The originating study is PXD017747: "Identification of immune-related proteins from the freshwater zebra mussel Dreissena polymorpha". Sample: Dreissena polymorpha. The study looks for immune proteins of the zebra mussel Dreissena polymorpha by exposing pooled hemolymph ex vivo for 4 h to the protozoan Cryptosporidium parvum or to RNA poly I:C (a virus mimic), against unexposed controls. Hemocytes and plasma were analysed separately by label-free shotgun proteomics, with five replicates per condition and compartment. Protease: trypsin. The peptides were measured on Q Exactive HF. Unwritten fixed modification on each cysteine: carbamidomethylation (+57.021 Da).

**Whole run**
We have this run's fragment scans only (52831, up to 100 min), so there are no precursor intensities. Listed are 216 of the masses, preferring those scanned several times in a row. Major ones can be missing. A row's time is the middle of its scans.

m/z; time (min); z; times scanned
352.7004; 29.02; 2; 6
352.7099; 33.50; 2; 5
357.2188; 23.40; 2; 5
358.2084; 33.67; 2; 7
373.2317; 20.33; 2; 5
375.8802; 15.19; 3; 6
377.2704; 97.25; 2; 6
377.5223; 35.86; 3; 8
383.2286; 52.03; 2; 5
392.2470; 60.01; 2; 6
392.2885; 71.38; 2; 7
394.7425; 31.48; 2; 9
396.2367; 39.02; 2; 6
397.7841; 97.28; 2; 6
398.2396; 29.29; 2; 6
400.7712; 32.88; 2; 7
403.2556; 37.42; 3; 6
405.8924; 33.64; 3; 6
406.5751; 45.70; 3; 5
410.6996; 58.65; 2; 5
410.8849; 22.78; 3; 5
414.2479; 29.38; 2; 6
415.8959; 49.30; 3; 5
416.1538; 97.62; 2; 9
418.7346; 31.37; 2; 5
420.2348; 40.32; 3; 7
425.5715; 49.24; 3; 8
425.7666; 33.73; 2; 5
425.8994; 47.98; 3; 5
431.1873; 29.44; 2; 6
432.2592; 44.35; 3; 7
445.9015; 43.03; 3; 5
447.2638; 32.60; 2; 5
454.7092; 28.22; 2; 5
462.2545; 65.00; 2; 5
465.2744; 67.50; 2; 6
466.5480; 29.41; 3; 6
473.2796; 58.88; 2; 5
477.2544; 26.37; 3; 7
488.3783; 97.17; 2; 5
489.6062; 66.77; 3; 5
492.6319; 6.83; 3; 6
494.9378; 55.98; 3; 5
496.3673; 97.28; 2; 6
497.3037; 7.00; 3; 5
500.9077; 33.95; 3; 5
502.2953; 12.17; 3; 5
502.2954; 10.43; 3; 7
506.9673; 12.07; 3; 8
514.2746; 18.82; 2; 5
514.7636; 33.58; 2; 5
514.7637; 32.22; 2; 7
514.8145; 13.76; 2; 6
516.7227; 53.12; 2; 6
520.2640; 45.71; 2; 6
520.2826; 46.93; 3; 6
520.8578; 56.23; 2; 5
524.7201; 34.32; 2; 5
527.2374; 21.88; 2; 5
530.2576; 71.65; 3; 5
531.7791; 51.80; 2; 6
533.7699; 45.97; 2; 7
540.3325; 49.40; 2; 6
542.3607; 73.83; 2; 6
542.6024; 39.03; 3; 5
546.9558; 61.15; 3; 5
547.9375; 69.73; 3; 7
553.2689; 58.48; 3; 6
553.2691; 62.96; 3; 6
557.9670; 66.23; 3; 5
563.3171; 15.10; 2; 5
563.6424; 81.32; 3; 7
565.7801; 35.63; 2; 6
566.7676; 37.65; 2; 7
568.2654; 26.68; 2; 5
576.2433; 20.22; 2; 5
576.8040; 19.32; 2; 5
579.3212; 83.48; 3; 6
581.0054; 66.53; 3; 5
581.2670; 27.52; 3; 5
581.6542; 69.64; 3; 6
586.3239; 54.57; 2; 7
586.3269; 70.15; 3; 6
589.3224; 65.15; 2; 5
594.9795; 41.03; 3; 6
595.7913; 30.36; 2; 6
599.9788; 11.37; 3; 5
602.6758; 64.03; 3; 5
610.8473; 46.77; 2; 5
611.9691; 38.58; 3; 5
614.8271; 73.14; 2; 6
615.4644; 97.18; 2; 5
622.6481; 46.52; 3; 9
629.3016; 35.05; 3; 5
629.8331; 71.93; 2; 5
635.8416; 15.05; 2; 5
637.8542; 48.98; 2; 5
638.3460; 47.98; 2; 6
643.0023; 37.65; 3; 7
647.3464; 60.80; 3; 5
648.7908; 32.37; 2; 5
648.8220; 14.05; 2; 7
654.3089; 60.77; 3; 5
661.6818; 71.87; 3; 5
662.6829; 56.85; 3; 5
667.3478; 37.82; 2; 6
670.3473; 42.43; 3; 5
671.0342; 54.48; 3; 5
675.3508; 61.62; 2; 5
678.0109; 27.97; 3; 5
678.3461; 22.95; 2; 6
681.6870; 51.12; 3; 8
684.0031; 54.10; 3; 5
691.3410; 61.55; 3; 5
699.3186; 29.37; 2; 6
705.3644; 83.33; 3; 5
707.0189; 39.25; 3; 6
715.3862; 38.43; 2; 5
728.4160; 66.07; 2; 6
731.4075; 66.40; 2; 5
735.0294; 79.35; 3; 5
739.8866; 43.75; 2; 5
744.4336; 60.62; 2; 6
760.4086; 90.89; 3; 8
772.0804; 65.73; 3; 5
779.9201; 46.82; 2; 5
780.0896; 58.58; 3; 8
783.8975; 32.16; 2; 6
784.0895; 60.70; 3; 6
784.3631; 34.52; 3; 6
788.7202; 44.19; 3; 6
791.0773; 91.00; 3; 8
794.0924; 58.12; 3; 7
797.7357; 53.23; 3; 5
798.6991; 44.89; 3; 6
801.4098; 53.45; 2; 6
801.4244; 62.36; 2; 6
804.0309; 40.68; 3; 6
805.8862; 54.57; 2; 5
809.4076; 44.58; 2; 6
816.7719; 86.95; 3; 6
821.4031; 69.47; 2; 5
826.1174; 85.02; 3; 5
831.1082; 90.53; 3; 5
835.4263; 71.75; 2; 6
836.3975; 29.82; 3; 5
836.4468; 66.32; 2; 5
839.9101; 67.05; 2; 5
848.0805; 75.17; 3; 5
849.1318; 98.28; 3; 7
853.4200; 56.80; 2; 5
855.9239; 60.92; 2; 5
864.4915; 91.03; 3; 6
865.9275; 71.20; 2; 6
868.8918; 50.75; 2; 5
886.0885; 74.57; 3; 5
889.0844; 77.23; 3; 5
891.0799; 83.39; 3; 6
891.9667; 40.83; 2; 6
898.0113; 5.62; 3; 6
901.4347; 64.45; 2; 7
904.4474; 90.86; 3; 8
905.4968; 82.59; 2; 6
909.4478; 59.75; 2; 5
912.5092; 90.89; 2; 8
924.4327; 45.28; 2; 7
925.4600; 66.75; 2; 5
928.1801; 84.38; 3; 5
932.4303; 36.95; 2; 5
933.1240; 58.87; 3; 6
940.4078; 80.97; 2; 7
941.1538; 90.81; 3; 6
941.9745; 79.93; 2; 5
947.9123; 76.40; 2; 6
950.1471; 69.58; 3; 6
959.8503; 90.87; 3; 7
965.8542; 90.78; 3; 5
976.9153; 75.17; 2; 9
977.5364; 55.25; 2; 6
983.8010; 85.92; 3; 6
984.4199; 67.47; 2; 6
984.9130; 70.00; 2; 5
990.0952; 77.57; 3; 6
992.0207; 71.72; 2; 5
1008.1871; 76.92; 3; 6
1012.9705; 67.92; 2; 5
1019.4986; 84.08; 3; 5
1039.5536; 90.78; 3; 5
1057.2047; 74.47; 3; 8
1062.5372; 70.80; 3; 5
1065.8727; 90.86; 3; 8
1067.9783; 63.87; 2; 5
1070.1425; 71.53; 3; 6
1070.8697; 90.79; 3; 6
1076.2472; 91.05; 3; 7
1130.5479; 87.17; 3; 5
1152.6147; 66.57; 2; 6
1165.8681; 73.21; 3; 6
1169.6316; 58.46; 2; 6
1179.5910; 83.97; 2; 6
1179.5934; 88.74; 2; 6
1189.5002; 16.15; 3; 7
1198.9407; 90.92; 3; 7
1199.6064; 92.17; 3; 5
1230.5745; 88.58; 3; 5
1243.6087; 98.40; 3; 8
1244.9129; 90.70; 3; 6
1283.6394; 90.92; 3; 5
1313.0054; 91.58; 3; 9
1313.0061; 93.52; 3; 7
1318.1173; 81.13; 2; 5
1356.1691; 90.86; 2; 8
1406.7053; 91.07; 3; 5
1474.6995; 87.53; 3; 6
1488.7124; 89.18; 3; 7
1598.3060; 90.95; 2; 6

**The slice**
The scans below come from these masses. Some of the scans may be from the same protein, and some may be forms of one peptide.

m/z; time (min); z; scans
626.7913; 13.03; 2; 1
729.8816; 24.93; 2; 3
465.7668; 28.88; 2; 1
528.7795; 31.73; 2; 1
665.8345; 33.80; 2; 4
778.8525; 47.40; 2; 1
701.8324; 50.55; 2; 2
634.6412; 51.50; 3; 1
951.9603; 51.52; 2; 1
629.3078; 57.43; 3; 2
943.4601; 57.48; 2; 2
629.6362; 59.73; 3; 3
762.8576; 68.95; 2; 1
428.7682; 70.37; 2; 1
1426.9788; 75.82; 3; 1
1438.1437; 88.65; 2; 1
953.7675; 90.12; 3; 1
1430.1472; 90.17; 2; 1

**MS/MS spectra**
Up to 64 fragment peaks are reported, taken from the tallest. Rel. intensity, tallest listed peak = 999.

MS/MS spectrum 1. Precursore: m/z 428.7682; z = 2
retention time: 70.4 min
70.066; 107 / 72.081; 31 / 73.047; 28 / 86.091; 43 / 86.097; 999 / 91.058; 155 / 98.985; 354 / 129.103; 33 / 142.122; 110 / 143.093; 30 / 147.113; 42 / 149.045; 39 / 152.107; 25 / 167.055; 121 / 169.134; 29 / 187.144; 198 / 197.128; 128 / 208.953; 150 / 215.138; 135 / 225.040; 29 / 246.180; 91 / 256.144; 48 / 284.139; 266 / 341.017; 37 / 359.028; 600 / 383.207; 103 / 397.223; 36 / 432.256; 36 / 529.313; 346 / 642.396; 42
Putative peptide: LTLPWVK - 85% / something unlisted - 15%
From: Protein phosphatase 1 regulatory subunit 7 (DPMN_119991, A0A9D4GMN7)
What each peak is: 70.066: P immonium; 72.081: V immonium; 86.097: L/I immonium; 129.103: y1-H2O; 147.113: y1; 187.144: a2; 197.128: b2-H2O; 215.138: b2; 246.180: y2; 256.144: int PW-CO; 284.139: int PW; 383.207: int PWV; 397.223: int LPW; 432.256: y3; 529.313: y4; 642.396: y5

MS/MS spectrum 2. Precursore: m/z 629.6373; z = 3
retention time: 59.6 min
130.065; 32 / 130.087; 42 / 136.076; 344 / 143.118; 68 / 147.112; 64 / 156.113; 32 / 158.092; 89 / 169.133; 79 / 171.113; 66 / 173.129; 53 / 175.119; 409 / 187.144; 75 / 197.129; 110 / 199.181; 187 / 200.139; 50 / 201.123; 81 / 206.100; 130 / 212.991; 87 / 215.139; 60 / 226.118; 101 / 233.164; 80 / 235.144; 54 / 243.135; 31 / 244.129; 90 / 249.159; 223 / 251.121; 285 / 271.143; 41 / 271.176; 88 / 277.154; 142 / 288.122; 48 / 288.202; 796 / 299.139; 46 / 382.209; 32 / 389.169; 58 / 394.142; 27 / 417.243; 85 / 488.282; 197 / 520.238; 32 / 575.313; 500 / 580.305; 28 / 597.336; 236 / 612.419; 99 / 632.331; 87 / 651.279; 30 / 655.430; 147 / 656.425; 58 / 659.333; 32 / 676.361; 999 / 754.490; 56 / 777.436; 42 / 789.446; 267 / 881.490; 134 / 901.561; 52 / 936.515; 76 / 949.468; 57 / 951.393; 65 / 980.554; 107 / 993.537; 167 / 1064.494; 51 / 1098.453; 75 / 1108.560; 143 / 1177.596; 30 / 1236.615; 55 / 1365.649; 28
Putative peptide: MFDKEQN[Deamidated]GFITSAELR - 99%
From: EF-hand domain-containing protein (DPMN_078217, A0A9D4BQB1)
What each peak is: 158.092: y1-NH3; 175.119: y1; 187.144: int IT-CO; 197.129: int IT-H2O; 215.139: int IT; 243.135: int EL; 244.129: int DK; 251.121: a2; 271.176: y2-NH3; 288.202: y2; 389.169: int TSAE; 394.142: b3; 417.243: y3; 488.282: y4; 520.238: int FDKE; 575.313: y5; 651.279: b5; 659.333: y6-NH3; 676.361: y6; 789.446: y7; 936.515: y8; 951.393: b8; 993.537: y9; 1098.453: b9; 1108.560: y10; 1236.615: y11

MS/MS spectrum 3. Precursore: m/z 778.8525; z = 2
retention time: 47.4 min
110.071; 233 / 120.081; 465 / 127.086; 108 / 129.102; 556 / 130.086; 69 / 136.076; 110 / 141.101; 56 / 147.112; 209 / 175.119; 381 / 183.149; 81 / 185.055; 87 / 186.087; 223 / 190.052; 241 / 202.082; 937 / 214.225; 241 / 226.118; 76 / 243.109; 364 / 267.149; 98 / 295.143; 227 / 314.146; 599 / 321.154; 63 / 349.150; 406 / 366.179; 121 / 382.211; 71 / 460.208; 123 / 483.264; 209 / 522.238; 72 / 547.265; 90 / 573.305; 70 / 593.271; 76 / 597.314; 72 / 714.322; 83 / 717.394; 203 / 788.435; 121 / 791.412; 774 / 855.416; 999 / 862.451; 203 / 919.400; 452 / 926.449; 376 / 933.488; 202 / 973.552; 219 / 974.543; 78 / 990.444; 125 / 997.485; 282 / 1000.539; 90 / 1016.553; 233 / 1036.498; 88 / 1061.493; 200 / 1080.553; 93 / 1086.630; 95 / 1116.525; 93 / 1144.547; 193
Putative peptide: SNFFAAPQM[Oxidation]PQM[Oxidation]R - 99%
From: Uncharacterized protein (DPMN_183030, A0A9D4I575)
What each peak is: 120.081: F immonium; 175.119: y1; 185.055: b2-NH3; 202.082: b2; 321.154: a3; 349.150: b3; 366.179: int FFA; 460.208: y7++; 483.264: y4-CH4SO; 547.265: y4; 855.416: y7-CH4SO; 919.400: y7; 926.449: y8-CH4SO; 990.444: y8; 997.485: y9-CH4SO; 1061.493: y9; 1144.547: y10-CH4SO

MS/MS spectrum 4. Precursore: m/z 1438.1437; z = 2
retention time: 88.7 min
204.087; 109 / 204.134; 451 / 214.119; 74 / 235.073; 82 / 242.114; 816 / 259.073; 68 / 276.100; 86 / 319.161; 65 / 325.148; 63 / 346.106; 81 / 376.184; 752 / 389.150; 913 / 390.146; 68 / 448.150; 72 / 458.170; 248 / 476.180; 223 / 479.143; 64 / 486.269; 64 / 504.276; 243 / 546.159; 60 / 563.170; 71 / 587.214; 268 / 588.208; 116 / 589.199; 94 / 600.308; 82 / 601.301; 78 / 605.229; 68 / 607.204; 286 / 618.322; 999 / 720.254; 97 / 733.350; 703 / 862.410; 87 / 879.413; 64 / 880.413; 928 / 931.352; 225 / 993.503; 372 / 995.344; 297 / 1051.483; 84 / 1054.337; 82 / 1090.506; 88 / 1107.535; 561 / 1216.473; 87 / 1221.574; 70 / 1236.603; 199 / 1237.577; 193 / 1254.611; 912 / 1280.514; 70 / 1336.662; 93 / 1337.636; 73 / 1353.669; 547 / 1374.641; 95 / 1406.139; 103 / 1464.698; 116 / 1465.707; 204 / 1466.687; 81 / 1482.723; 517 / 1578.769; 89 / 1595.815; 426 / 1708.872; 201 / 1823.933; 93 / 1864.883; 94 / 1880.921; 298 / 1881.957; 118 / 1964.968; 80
Putative peptide: [Acetyl]-AQM[Oxidation]SEDQM[Oxidation]GDILEVFNLFDNKGDGK - 99%
From: EF-hand domain-containing protein (DPMN_078217, A0A9D4BQB1)
What each peak is: 204.134: y2; 214.119: a2; 235.073: int M[Oxidation]S; 242.114: b2; 276.100: int QM[Oxidation]; 319.161: y3; 325.148: b3-CH4SO; 376.184: y4; 389.150: b3; 448.150: int DQM[Oxidation]G; 458.170: b4-H2O; 476.180: b4; 479.143: int M[Oxidation]SED; 486.269: y5-H2O; 504.276: y5; 587.214: b5-H2O; 588.208: b5-NH3; 600.308: y6-H2O; 601.301: y6-NH3; 605.229: b5; 618.322: y6; 720.254: b6; 733.350: y7; 862.410: y8-H2O; 880.413: y8; 931.352: b8-CH4SO; 993.503: y9; 995.344: b8; 1090.506: y10-NH3; 1107.535: y10; 1216.473: b11-CH4SO; 1236.603: y11-H2O; 1237.577: y11-NH3; 1254.611: y11; 1336.662: y12-NH3; 1353.669: y12; 1406.139: prec-CH4SO++; 1464.698: y13-H2O; 1465.707: y13-NH3; 1482.723: y13; 1578.769: y14-NH3; 1595.815: y14; 1708.872: y15; 1823.933: y16; 1880.921: y17

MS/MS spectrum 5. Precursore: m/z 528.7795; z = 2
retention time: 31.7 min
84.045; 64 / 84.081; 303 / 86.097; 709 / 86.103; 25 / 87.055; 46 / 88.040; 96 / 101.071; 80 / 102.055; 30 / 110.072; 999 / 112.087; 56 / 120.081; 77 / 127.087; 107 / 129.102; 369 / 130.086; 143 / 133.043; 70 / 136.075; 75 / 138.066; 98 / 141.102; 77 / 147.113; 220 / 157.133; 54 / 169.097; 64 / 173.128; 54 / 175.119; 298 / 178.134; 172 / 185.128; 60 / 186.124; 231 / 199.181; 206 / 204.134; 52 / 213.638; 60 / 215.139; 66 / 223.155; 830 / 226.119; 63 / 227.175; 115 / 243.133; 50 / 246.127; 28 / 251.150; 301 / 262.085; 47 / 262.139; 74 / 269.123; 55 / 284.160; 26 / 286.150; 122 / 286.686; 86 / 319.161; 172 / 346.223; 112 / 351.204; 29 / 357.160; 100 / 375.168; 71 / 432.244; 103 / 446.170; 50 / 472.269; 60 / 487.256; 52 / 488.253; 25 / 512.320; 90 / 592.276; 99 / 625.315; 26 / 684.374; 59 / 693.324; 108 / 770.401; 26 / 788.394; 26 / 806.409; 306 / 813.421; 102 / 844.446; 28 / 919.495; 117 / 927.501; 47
Putative peptide: HILTCLGDK - 99%
From: EF-hand domain-containing protein (DPMN_078217, A0A9D4BQB1)
What each peak is: 84.081: K-NH3 immonium; 86.097: L/I immonium; 88.040: D immonium; 110.072: H immonium; 129.102: y1-H2O; 130.086: y1-NH3; 133.043: C(cam) immonium; 147.113: y1; 199.181: int IL-CO; 215.139: int LT; 223.155: a2; 227.175: int IL; 251.150: b2; 262.085: int TC; 262.139: y2; 319.161: y3; 346.223: b3-H2O; 357.160: int LTC-H2O; 375.168: int LTC; 432.244: y4; 446.170: int CLGD; 488.253: int ILTC; 592.276: y5; 625.315: b5; 693.324: y6; 788.394: y7-H2O; 806.409: y7; 919.495: y8

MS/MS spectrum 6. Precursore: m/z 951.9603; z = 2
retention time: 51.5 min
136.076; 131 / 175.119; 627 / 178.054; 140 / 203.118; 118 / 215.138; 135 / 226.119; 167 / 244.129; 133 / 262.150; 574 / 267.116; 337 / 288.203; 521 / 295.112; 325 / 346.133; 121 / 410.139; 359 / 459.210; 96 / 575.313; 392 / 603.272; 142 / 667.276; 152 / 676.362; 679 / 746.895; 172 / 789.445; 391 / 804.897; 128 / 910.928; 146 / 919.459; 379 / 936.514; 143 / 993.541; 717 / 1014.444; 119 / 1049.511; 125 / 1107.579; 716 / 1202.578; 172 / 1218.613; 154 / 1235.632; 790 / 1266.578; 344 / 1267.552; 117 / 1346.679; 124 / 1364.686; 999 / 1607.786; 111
Putative peptide: M[Oxidation]FDKEQNGFITSAELR as its M+1 isotope - 99%
From: EF-hand domain-containing protein (DPMN_078217, A0A9D4BQB1)
What each peak is: 175.119: y1; 215.138: int IT; 244.129: int DK; 267.116: a2; 288.203: y2; 295.112: b2; 410.139: b3; 575.313: y5; 667.276: b5; 676.362: y6; 746.895: y13++; 789.445: y7; 919.459: prec-CH4SO++; 936.514: y8; 993.541: y9; 1107.579: y10; 1218.613: y11-NH3; 1235.632: y11; 1346.679: y12-H2O; 1364.686: y12; 1607.786: y14

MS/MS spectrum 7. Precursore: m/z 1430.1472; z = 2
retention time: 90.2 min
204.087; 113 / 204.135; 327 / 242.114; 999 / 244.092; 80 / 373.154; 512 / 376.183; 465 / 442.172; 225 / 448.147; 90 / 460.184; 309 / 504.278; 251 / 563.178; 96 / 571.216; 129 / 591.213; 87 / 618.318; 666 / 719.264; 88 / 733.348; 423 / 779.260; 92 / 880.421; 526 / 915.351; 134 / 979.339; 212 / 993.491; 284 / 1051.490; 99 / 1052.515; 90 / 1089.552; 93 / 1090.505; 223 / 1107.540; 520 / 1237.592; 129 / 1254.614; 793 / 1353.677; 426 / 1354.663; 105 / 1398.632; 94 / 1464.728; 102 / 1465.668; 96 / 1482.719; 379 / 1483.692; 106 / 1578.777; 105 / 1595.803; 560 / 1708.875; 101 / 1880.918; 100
Relative to scan 4, the neutral mass is about 15.99 Da lighter. Shared peaks include scan 4's y9, y10, y11, y12, y13, y14, y15 and y17. Moved by the same mass: that scan's b3 to 373.154, b4 to 460.184, b8 to 979.339.
Putative peptide: [Acetyl]-AQMSEDQM[Oxidation]GDILEVFNLFDNKGDGK - 99%
From: EF-hand domain-containing protein (DPMN_078217, A0A9D4BQB1)
What each peak is: 204.135: y2; 242.114: b2; 244.092: int DQ; 373.154: b3; 376.183: y4; 442.172: b4-H2O; 448.147: int DQM[Oxidation]G; 460.184: b4; 504.278: y5; 571.216: b5-H2O; 618.318: y6; 733.348: y7; 880.421: y8; 915.351: b8-CH4SO; 979.339: b8; 993.491: y9; 1090.505: y10-NH3; 1107.540: y10; 1237.592: y11-NH3; 1254.614: y11; 1353.677: y12; 1464.728: y13-H2O; 1482.719: y13; 1578.777: y14-NH3; 1595.803: y14; 1708.875: y15; 1880.918: y17

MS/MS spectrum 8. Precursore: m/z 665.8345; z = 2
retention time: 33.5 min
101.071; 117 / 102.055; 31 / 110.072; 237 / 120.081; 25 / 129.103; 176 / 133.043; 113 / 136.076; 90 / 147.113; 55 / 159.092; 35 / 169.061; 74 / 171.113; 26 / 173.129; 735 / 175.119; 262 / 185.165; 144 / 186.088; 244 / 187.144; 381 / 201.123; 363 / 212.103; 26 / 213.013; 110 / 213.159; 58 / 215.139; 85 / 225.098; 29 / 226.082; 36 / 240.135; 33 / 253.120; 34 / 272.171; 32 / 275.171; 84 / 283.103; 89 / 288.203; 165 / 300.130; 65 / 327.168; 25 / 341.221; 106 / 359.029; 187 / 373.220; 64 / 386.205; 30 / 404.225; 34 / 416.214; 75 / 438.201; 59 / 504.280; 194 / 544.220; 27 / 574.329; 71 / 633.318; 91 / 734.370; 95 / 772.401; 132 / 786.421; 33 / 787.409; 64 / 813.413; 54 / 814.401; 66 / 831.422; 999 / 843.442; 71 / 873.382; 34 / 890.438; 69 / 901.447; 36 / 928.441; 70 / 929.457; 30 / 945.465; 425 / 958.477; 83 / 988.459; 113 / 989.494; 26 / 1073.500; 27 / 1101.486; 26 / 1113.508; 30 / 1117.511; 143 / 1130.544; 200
Putative peptide: SLGQNPTESEIR - 99%
From: EF-hand domain-containing protein (DPMN_078217, A0A9D4BQB1)
What each peak is: 101.071: Q immonium; 102.055: E immonium; 171.113: int LG; 173.129: a2; 175.119: y1; 186.088: int GQ; 201.123: b2; 212.103: int NP; 240.135: b3-H2O; 288.203: y2; 300.130: int GQN; 386.205: b4; 416.214: y7++; 504.280: y4; 633.318: y5; 734.370: y6; 813.413: y7-H2O; 814.401: y7-NH3; 831.422: y7; 928.441: y8-NH3; 945.465: y8; 1113.508: y10-NH3; 1130.544: y10

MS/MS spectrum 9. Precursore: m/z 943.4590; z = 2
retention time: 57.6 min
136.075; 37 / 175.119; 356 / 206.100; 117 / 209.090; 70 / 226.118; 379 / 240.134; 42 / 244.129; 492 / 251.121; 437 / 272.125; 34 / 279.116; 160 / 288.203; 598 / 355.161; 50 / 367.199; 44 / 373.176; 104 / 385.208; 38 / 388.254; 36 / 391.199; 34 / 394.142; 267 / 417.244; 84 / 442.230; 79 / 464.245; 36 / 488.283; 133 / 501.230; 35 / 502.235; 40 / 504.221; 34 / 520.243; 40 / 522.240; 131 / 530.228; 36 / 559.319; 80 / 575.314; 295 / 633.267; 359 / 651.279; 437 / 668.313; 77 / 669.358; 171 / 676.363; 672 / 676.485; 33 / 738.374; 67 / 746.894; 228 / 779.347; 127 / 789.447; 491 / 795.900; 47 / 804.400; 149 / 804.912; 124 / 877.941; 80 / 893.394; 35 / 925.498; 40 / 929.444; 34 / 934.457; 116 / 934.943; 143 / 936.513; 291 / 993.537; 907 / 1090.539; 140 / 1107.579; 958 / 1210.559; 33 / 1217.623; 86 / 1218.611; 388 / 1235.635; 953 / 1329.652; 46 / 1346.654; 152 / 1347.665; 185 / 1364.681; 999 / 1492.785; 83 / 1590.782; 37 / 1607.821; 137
Relative to scan 2, the neutral mass is about 0.99 Da lighter. The peaks in common include scan 2's y2, y3, y4, y5, y6, y7, y8 and y9. Shifted by that mass: scan 2's y10 to 1107.579, y11 to 1235.635.
Putative peptide: MFDKEQNGFITSAELR - 99%
From: EF-hand domain-containing protein (DPMN_078217, A0A9D4BQB1)
What each peak is: 175.119: y1; 244.129: int DK; 251.121: a2; 279.116: b2; 288.203: y2; 391.199: int FDK; 394.142: b3; 417.244: y3; 488.283: y4; 501.230: int DKEQ; 504.221: b4-H2O; 520.243: int FDKE; 522.240: b4; 575.314: y5; 633.267: b5-H2O; 651.279: b5; 676.363: y6; 738.374: y13-NH3++; 746.894: y13++; 779.347: b6; 789.447: y7; 795.900: y14-NH3++; 804.400: y14++; 877.941: y15++; 893.394: b7; 934.457: prec-H2O++; 934.943: prec-NH3++; 936.513: y8; 993.537: y9; 1090.539: y10-NH3; 1107.579: y10; 1210.559: b10; 1217.623: y11-H2O; 1218.611: y11-NH3; 1235.635: y11; 1346.654: y12-H2O; 1347.665: y12-NH3; 1364.681: y12; 1492.785: y13; 1590.782: y14-NH3; 1607.821: y14

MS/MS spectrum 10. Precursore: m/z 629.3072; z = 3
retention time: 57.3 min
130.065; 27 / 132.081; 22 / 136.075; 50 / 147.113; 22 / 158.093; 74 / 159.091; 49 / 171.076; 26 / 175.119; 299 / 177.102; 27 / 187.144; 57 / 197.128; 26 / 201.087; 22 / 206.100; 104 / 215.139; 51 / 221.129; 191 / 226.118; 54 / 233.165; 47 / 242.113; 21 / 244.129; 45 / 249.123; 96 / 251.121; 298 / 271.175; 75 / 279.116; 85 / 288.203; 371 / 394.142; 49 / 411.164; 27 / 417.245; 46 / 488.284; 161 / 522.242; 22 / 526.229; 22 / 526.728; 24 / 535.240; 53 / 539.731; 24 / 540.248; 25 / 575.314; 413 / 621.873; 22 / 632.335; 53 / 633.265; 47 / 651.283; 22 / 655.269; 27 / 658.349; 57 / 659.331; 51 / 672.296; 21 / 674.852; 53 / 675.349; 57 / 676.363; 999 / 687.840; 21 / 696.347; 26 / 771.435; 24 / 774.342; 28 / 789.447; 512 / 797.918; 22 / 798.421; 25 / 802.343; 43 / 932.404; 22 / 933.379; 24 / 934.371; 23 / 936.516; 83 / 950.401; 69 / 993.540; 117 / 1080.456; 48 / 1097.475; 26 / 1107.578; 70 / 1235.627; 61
Same neutral mass as scan 9, in a different charge state and at about the same time. The peaks in common include that scan's y4, y5, y6, y7, y8, y9, y10 and y11.
Putative peptide: MFDKEQNGFITSAELR - 99%
From: EF-hand domain-containing protein (DPMN_078217, A0A9D4BQB1)
What each peak is: 158.093: y1-NH3; 175.119: y1; 187.144: int IT-CO; 197.128: int IT-H2O; 201.087: int AE; 215.139: int IT; 244.129: int DK; 251.121: a2; 271.175: y2-NH3; 279.116: b2; 288.203: y2; 394.142: b3; 417.245: y3; 488.284: y4; 522.242: b4; 575.314: y5; 633.265: b5-H2O; 651.283: b5; 658.349: y6-H2O; 659.331: y6-NH3; 676.363: y6; 771.435: y7-H2O; 789.447: y7; 933.379: b8-NH3; 936.516: y8; 950.401: b8; 993.540: y9; 1097.475: b9; 1107.578: y10; 1235.627: y11

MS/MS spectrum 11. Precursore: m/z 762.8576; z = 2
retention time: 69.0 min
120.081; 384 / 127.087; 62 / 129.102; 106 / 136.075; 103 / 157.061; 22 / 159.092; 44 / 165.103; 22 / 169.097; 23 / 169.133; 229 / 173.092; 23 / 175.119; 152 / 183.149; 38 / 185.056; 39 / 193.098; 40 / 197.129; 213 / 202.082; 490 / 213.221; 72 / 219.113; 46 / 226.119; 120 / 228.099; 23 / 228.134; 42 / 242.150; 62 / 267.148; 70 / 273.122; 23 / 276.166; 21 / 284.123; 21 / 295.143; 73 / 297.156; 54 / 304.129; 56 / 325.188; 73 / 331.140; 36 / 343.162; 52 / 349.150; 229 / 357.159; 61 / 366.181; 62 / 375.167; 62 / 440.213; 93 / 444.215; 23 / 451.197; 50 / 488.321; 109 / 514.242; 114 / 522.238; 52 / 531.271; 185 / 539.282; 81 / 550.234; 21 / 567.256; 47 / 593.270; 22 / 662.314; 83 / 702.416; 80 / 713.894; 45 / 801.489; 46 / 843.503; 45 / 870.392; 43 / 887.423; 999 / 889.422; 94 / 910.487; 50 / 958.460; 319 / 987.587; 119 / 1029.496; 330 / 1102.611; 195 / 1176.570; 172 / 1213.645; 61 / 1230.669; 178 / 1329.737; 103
Against scan 3, this peptide measures about 31.99 Da lighter. The peaks in common include that scan's b2, b3 and y1. Shifted by that mass, divided by the ion's charge: that scan's y7 to 887.423, y7++ to 444.215, y8 to 958.460, y9 to 1029.496.
Putative peptide: SNFFAAPQMPQMR - 99%
From: Uncharacterized protein (DPMN_183030, A0A9D4I575)
What each peak is: 120.081: F immonium; 169.097: int AP; 175.119: y1; 185.056: b2-NH3; 202.082: b2; 219.113: int FA; 226.119: int PQ; 267.148: int FF-CO; 295.143: int FF; 297.156: int APQ; 331.140: b3-H2O; 349.150: b3; 357.159: int PQM; 366.181: int FFA; 444.215: y7++; 514.242: y4-NH3; 531.271: y4; 550.234: b5-NH3; 567.256: b5; 662.314: y5; 870.392: y7-NH3; 887.423: y7; 958.460: y8; 1029.496: y9; 1176.570: y10
Likely co-fragmented peptide: VPVQDVSVVDLTVR, 2+, precursor 763.43. Ions: 197.129: b2; 488.321: y4; 539.282: b5; 702.416: y6; 801.489: y7; 987.587: y9; 1102.611: y10; 1230.669: y11; 1329.737: y12

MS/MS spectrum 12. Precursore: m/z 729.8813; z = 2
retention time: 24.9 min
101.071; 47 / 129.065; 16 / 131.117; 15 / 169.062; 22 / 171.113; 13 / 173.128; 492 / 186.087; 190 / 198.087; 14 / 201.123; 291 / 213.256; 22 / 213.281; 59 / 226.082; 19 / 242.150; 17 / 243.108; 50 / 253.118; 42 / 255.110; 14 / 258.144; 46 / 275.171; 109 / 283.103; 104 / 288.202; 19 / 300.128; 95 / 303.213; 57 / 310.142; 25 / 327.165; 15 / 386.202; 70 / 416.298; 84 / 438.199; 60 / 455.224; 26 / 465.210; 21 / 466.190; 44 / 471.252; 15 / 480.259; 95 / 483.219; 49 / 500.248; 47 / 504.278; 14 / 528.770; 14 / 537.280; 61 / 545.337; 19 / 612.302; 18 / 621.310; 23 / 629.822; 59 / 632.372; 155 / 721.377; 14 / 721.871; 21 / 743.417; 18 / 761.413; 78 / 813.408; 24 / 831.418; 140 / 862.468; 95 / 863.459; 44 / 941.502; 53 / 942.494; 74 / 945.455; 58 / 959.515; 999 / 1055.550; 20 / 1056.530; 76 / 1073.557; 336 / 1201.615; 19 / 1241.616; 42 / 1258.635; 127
Compared with scan 8, the neutral mass is about 128.09 Da heavier. The peaks in common include scan 8's b2 and b4. Moved by the same mass: scan 8's y1 to 303.213 (y2 here), y2 to 416.298 (y3 here), y4 to 632.372 (y5 here), y5 to 761.413 (y6 here), y6 to 862.468 (y7 here).
Putative peptide: SLGQNPTESEIRK - 99%
From: EF-hand domain-containing protein (DPMN_078217, A0A9D4BQB1)
What each peak is: 101.071: Q immonium; 171.113: int LG; 173.128: a2; 186.087: int GQ; 201.123: b2; 243.108: int QN; 258.144: b3; 300.128: int GQN; 303.213: y2; 386.202: b4; 416.298: y3; 471.252: y8-H2O++; 480.259: y8++; 483.219: b5-NH3; 500.248: b5; 528.770: y9-NH3++; 537.280: y9++; 545.337: y4; 621.310: y11-NH3++; 629.822: y11++; 632.372: y5; 761.413: y6; 862.468: y7; 941.502: y8-H2O; 942.494: y8-NH3; 959.515: y8; 1055.550: y9-H2O; 1056.530: y9-NH3; 1073.557: y9; 1201.615: y10; 1241.616: y11-NH3; 1258.635: y11

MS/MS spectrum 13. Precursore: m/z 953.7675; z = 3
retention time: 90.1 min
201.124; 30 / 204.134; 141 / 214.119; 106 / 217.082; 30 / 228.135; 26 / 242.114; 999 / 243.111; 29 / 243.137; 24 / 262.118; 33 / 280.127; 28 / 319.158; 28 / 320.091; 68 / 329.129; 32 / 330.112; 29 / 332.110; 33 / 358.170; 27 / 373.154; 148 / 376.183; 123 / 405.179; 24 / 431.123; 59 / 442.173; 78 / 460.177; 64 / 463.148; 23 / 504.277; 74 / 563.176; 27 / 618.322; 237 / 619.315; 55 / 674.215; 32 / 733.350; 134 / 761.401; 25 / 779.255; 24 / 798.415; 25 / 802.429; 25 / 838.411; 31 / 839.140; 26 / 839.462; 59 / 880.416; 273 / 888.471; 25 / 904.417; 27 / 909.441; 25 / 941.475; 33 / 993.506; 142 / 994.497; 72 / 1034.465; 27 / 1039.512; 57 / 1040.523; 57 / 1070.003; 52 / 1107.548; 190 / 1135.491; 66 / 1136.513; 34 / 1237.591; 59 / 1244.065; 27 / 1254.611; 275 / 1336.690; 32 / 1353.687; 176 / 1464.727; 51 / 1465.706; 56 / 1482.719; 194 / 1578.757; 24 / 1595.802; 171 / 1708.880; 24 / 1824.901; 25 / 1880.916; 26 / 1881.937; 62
Same neutral mass as scan 7, in a different charge state and at about the same time. The peaks in common include scan 7's y9, y10, y11, y12, y13, y14, y15 and y17.
Putative peptide: [Acetyl]-AQMSEDQM[Oxidation]GDILEVFNLFDNKGDGK - 99%
From: EF-hand domain-containing protein (DPMN_078217, A0A9D4BQB1)
What each peak is: 204.134: y2; 214.119: a2; 217.082: int SE; 228.135: int NL; 242.114: b2; 262.118: int FN; 319.158: y3; 320.091: int M[Oxidation]GD; 332.110: int SED; 358.170: y4-H2O; 373.154: b3; 376.183: y4; 442.173: b4-H2O; 463.148: int MSED; 504.277: y5; 618.322: y6; 733.350: y7; 798.415: y14++; 880.416: y8; 993.506: y9; 1070.003: y19-NH3++; 1107.548: y10; 1237.591: y11-NH3; 1244.065: y22++; 1254.611: y11; 1353.687: y12; 1464.727: y13-H2O; 1465.706: y13-NH3; 1482.719: y13; 1578.757: y14-NH3; 1595.802: y14; 1708.880: y15; 1880.916: y17

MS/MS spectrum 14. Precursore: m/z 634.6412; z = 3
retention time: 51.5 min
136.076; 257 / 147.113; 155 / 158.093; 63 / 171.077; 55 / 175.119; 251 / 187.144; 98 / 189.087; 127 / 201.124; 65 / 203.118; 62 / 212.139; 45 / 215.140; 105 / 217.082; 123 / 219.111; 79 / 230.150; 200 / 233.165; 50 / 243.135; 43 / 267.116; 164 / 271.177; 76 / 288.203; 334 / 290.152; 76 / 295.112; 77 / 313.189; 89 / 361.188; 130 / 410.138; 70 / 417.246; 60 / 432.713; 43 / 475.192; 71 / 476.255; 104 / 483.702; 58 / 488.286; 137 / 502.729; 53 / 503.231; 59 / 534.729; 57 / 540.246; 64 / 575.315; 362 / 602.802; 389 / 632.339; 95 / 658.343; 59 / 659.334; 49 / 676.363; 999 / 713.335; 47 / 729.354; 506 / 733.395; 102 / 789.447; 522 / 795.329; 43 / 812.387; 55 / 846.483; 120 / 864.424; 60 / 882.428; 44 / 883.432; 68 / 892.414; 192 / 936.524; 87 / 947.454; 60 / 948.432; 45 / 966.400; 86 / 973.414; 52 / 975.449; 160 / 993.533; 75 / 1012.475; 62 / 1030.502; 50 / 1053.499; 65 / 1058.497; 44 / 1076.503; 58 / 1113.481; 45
Compared with scan 9, this peptide measures about 16.00 Da heavier. Shared peaks include that scan's y2, y3, y4, y5, y6, y7, y8 and y9. Moved by the same mass: that scan's b2 to 295.112, b3 to 410.138, b6 to 795.329.
Putative peptide: M[Oxidation]FDKEQNGFITSAELR - 99%
From: EF-hand domain-containing protein (DPMN_078217, A0A9D4BQB1)
What each peak is: 158.093: y1-NH3; 171.077: int TS-H2O; 175.119: y1; 187.144: int IT-CO; 189.087: int TS; 215.140: int IT; 243.135: int EL; 267.116: a2; 271.177: y2-NH3; 288.203: y2; 295.112: b2; 410.138: b3; 417.246: y3; 475.192: b8-NH3++; 483.702: b8++; 488.286: y4; 575.315: y5; 659.334: y6-NH3; 676.363: y6; 789.447: y7; 795.329: b6; 936.524: y8; 966.400: b8; 993.533: y9

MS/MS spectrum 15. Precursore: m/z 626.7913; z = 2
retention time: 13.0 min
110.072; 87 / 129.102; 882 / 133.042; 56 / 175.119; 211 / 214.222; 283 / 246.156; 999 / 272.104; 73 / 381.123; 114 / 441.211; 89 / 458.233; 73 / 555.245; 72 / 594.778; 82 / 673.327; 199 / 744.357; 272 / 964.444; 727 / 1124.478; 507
Putative peptide: KCGYATNPDAR - 99%
From: EF-hand domain-containing protein (DPMN_078217, A0A9D4BQB1)
What each peak is: 133.042: C(cam) immonium; 175.119: y1; 246.156: y2; 272.104: b2-NH3; 381.123: int CGY; 441.211: y4-NH3; 458.233: y4; 555.245: y5-NH3; 673.327: y6; 744.357: y7; 964.444: y9; 1124.478: y10

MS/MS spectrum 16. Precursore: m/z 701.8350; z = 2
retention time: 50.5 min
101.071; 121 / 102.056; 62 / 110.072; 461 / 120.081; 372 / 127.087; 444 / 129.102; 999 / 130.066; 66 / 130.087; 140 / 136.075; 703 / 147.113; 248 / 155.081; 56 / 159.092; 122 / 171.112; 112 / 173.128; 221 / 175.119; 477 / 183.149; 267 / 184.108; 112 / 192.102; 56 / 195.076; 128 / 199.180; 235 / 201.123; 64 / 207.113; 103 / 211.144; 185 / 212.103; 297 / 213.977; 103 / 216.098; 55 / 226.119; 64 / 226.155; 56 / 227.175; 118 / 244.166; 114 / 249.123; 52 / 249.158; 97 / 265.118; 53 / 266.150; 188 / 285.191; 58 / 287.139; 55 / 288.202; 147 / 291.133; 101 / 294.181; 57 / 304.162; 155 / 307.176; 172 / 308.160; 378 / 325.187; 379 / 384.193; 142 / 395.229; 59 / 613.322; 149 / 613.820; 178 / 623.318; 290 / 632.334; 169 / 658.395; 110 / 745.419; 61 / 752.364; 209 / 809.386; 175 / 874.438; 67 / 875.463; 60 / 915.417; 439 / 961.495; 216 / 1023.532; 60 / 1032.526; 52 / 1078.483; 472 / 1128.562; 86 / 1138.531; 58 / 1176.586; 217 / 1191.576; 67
Putative peptide: NPLYYEGGNTFK - 99%
From: Protein phosphatase 1 regulatory subunit 7 (DPMN_119991, A0A9D4GMN7)
What each peak is: 102.056: E immonium; 120.081: F immonium; 129.102: y1-H2O; 130.087: y1-NH3; 136.075: Y immonium; 147.113: y1; 184.108: a2; 195.076: b2-NH3; 212.103: b2; 294.181: y2; 307.176: b3-H2O; 308.160: b3-NH3; 325.187: b3; 395.229: y3; 623.318: y6; 752.364: y7; 915.417: y8; 1078.483: y9; 1191.576: y10
Likely co-fragmented peptide: LLSQSEISLQER, 2+, precursor 701.88. Ions: 175.119: y1; 227.175: b2; 304.162: y2; 632.334: y5; 745.419: y6; 961.495: y8; 1176.586: y10

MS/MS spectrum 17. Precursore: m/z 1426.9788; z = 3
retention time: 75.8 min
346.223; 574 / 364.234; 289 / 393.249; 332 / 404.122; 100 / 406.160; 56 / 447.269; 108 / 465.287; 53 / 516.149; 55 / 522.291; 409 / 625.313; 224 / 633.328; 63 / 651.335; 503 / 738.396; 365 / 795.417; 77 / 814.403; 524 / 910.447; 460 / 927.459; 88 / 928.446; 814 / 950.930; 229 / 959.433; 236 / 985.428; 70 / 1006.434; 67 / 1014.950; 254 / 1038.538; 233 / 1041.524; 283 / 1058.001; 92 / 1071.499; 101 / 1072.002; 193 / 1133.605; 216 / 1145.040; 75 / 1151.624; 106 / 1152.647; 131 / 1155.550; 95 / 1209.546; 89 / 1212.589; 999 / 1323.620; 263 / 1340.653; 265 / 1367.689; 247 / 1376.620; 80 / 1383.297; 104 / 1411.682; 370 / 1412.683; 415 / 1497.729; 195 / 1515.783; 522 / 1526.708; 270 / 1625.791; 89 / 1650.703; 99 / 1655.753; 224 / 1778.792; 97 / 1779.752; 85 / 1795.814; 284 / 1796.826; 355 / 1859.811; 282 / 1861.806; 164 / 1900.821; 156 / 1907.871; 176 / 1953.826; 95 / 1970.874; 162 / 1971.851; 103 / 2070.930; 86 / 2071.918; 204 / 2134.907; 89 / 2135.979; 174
Putative peptide: HILTCLGDKLTDEECDQLFQGM[Oxidation]EDAQGNINYEEFVK as its M+3 isotope - 90% / HILTCLGDKLTDEECDQLFQ[Deamidated]GM[Oxidation]EDAQGNINYEEFVK as its M+2 isotope - 10%
From: EF-hand domain-containing protein (DPMN_078217, A0A9D4BQB1)
What each peak is (first sequence): 346.223: b3-H2O; 364.234: b3; 393.249: y3; 404.122: int CDQ; 406.160: int EEF; 447.269: b4-H2O; 465.287: b4; 522.291: y4; 625.313: b5; 633.328: y5-H2O; 651.335: y5; 738.396: b6; 795.417: b7; 814.403: y6; 910.447: b8; 928.446: y7; 950.930: b16++; 985.428: y17-H2O++; 1006.434: b17-NH3++; 1014.950: b17++; 1038.538: b9; 1041.524: y8; 1071.499: b18++; 1072.002: b18++ isotope; 1133.605: b10-H2O; 1145.040: b19++; 1151.624: b10; 1212.589: y10; 1323.620: y11-NH3; 1340.653: y11; 1367.689: b12; 1411.682: y12; 1412.683: y12 isotope; 1526.708: y13; 1625.791: b14; 1655.753: y14; 1795.814: y16-CH4SO; 1796.826: y16-CH4SO isotope; 1859.811: y16; 1900.821: b16; 2070.930: y18-CH4SO; 2071.918: y18-CH4SO isotope

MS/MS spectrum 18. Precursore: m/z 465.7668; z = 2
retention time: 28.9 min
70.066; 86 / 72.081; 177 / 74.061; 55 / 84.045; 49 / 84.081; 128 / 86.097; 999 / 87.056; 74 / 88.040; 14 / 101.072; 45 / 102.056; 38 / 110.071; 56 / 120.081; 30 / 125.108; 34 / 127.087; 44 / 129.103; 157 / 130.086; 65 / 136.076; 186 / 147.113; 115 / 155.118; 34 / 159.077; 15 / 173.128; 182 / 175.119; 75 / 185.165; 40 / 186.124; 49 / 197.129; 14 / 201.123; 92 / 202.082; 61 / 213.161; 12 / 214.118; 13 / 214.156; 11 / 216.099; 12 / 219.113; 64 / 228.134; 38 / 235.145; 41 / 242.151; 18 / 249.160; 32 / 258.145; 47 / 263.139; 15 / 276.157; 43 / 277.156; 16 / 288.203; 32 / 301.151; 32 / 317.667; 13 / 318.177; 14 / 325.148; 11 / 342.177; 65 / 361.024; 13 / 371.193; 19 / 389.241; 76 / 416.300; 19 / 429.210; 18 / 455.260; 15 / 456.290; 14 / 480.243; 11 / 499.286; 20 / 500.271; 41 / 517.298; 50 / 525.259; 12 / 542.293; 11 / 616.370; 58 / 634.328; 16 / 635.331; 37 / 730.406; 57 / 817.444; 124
Putative peptide: LSNVQLEK - 99%
From: Apple domain-containing protein (DPMN_079642, A0A9D4BQ93)
What each peak is: 72.081: V immonium; 84.045: E-H2O immonium; 84.081: K-NH3 immonium; 86.097: L/I immonium; 87.056: N immonium; 101.072: Q immonium; 102.056: E immonium; 129.103: y1-H2O; 130.086: y1-NH3; 147.113: y1; 173.128: a2; 186.124: int NV-CO; 201.123: b2; 202.082: int SN; 214.118: int NV; 214.156: int QL-CO; 228.134: int VQ; 242.151: int QL; 258.145: y2-H2O; 276.157: y2; 301.151: int SNV; 342.177: int NVQ; 371.193: int QLE; 389.241: y3; 429.210: int SNVQ; 455.260: int NVQL; 499.286: y4-H2O; 500.271: y4-NH3; 517.298: y4; 525.259: b5-NH3; 542.293: b5; 616.370: y5; 730.406: y6; 817.444: y7

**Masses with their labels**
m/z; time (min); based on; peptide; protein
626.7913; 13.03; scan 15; KCGYATNPDAR; EF-hand domain-containing protein (A0A9D4BQB1)
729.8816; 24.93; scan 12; SLGQNPTESEIRK; EF-hand domain-containing protein (A0A9D4BQB1)
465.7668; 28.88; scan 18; LSNVQLEK; Apple domain-containing protein (A0A9D4BQ93)
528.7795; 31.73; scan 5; HILTCLGDK; EF-hand domain-containing protein (A0A9D4BQB1)
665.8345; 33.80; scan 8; SLGQNPTESEIR; EF-hand domain-containing protein (A0A9D4BQB1)
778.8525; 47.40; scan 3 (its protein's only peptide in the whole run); SNFFAAPQM[Oxidation]PQM[Oxidation]R; Uncharacterized protein (A0A9D4I575) (rests on one peptide)
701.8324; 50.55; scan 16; NPLYYEGGNTFK; Protein phosphatase 1 regulatory subunit 7 (A0A9D4GMN7)
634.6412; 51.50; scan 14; M[Oxidation]FDKEQNGFITSAELR; EF-hand domain-containing protein (A0A9D4BQB1)
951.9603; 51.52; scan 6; M[Oxidation]FDKEQNGFITSAELR as its M+1 isotope; EF-hand domain-containing protein (A0A9D4BQB1)
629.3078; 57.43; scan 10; MFDKEQNGFITSAELR; EF-hand domain-containing protein (A0A9D4BQB1)
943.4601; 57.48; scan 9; MFDKEQNGFITSAELR; EF-hand domain-containing protein (A0A9D4BQB1)
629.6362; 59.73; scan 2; MFDKEQN[Deamidated]GFITSAELR; EF-hand domain-containing protein (A0A9D4BQB1)
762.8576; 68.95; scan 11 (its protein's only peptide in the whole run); SNFFAAPQMPQMR; Uncharacterized protein (A0A9D4I575) (rests on one peptide)
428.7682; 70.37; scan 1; LTLPWVK; Protein phosphatase 1 regulatory subunit 7 (A0A9D4GMN7)
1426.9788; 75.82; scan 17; HILTCLGDKLTDEECDQLFQGM[Oxidation]EDAQGNINYEEFVK as its M+3 isotope; EF-hand domain-containing protein (A0A9D4BQB1)
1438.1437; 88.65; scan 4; [Acetyl]-AQM[Oxidation]SEDQM[Oxidation]GDILEVFNLFDNKGDGK; EF-hand domain-containing protein (A0A9D4BQB1)
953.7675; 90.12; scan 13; [Acetyl]-AQMSEDQM[Oxidation]GDILEVFNLFDNKGDGK; EF-hand domain-containing protein (A0A9D4BQB1)
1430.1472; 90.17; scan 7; [Acetyl]-AQMSEDQM[Oxidation]GDILEVFNLFDNKGDGK; EF-hand domain-containing protein (A0A9D4BQB1)

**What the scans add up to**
- Scans 1 and 16: 2 peptides of Protein phosphatase 1 regulatory subunit 7 (DPMN_119991, A0A9D4GMN7). These scans cover residues 299-310 and 321-327 of its 335 residues.
- Scans 2, 4, 5, 6, 7, 8, 9, 10, 12, 13, 14, 15 and 17: 7 peptides of EF-hand domain-containing protein (DPMN_078217, A0A9D4BQB1). These scans cover residues 2-26, 38-60 and 91-142 of its 147 residues.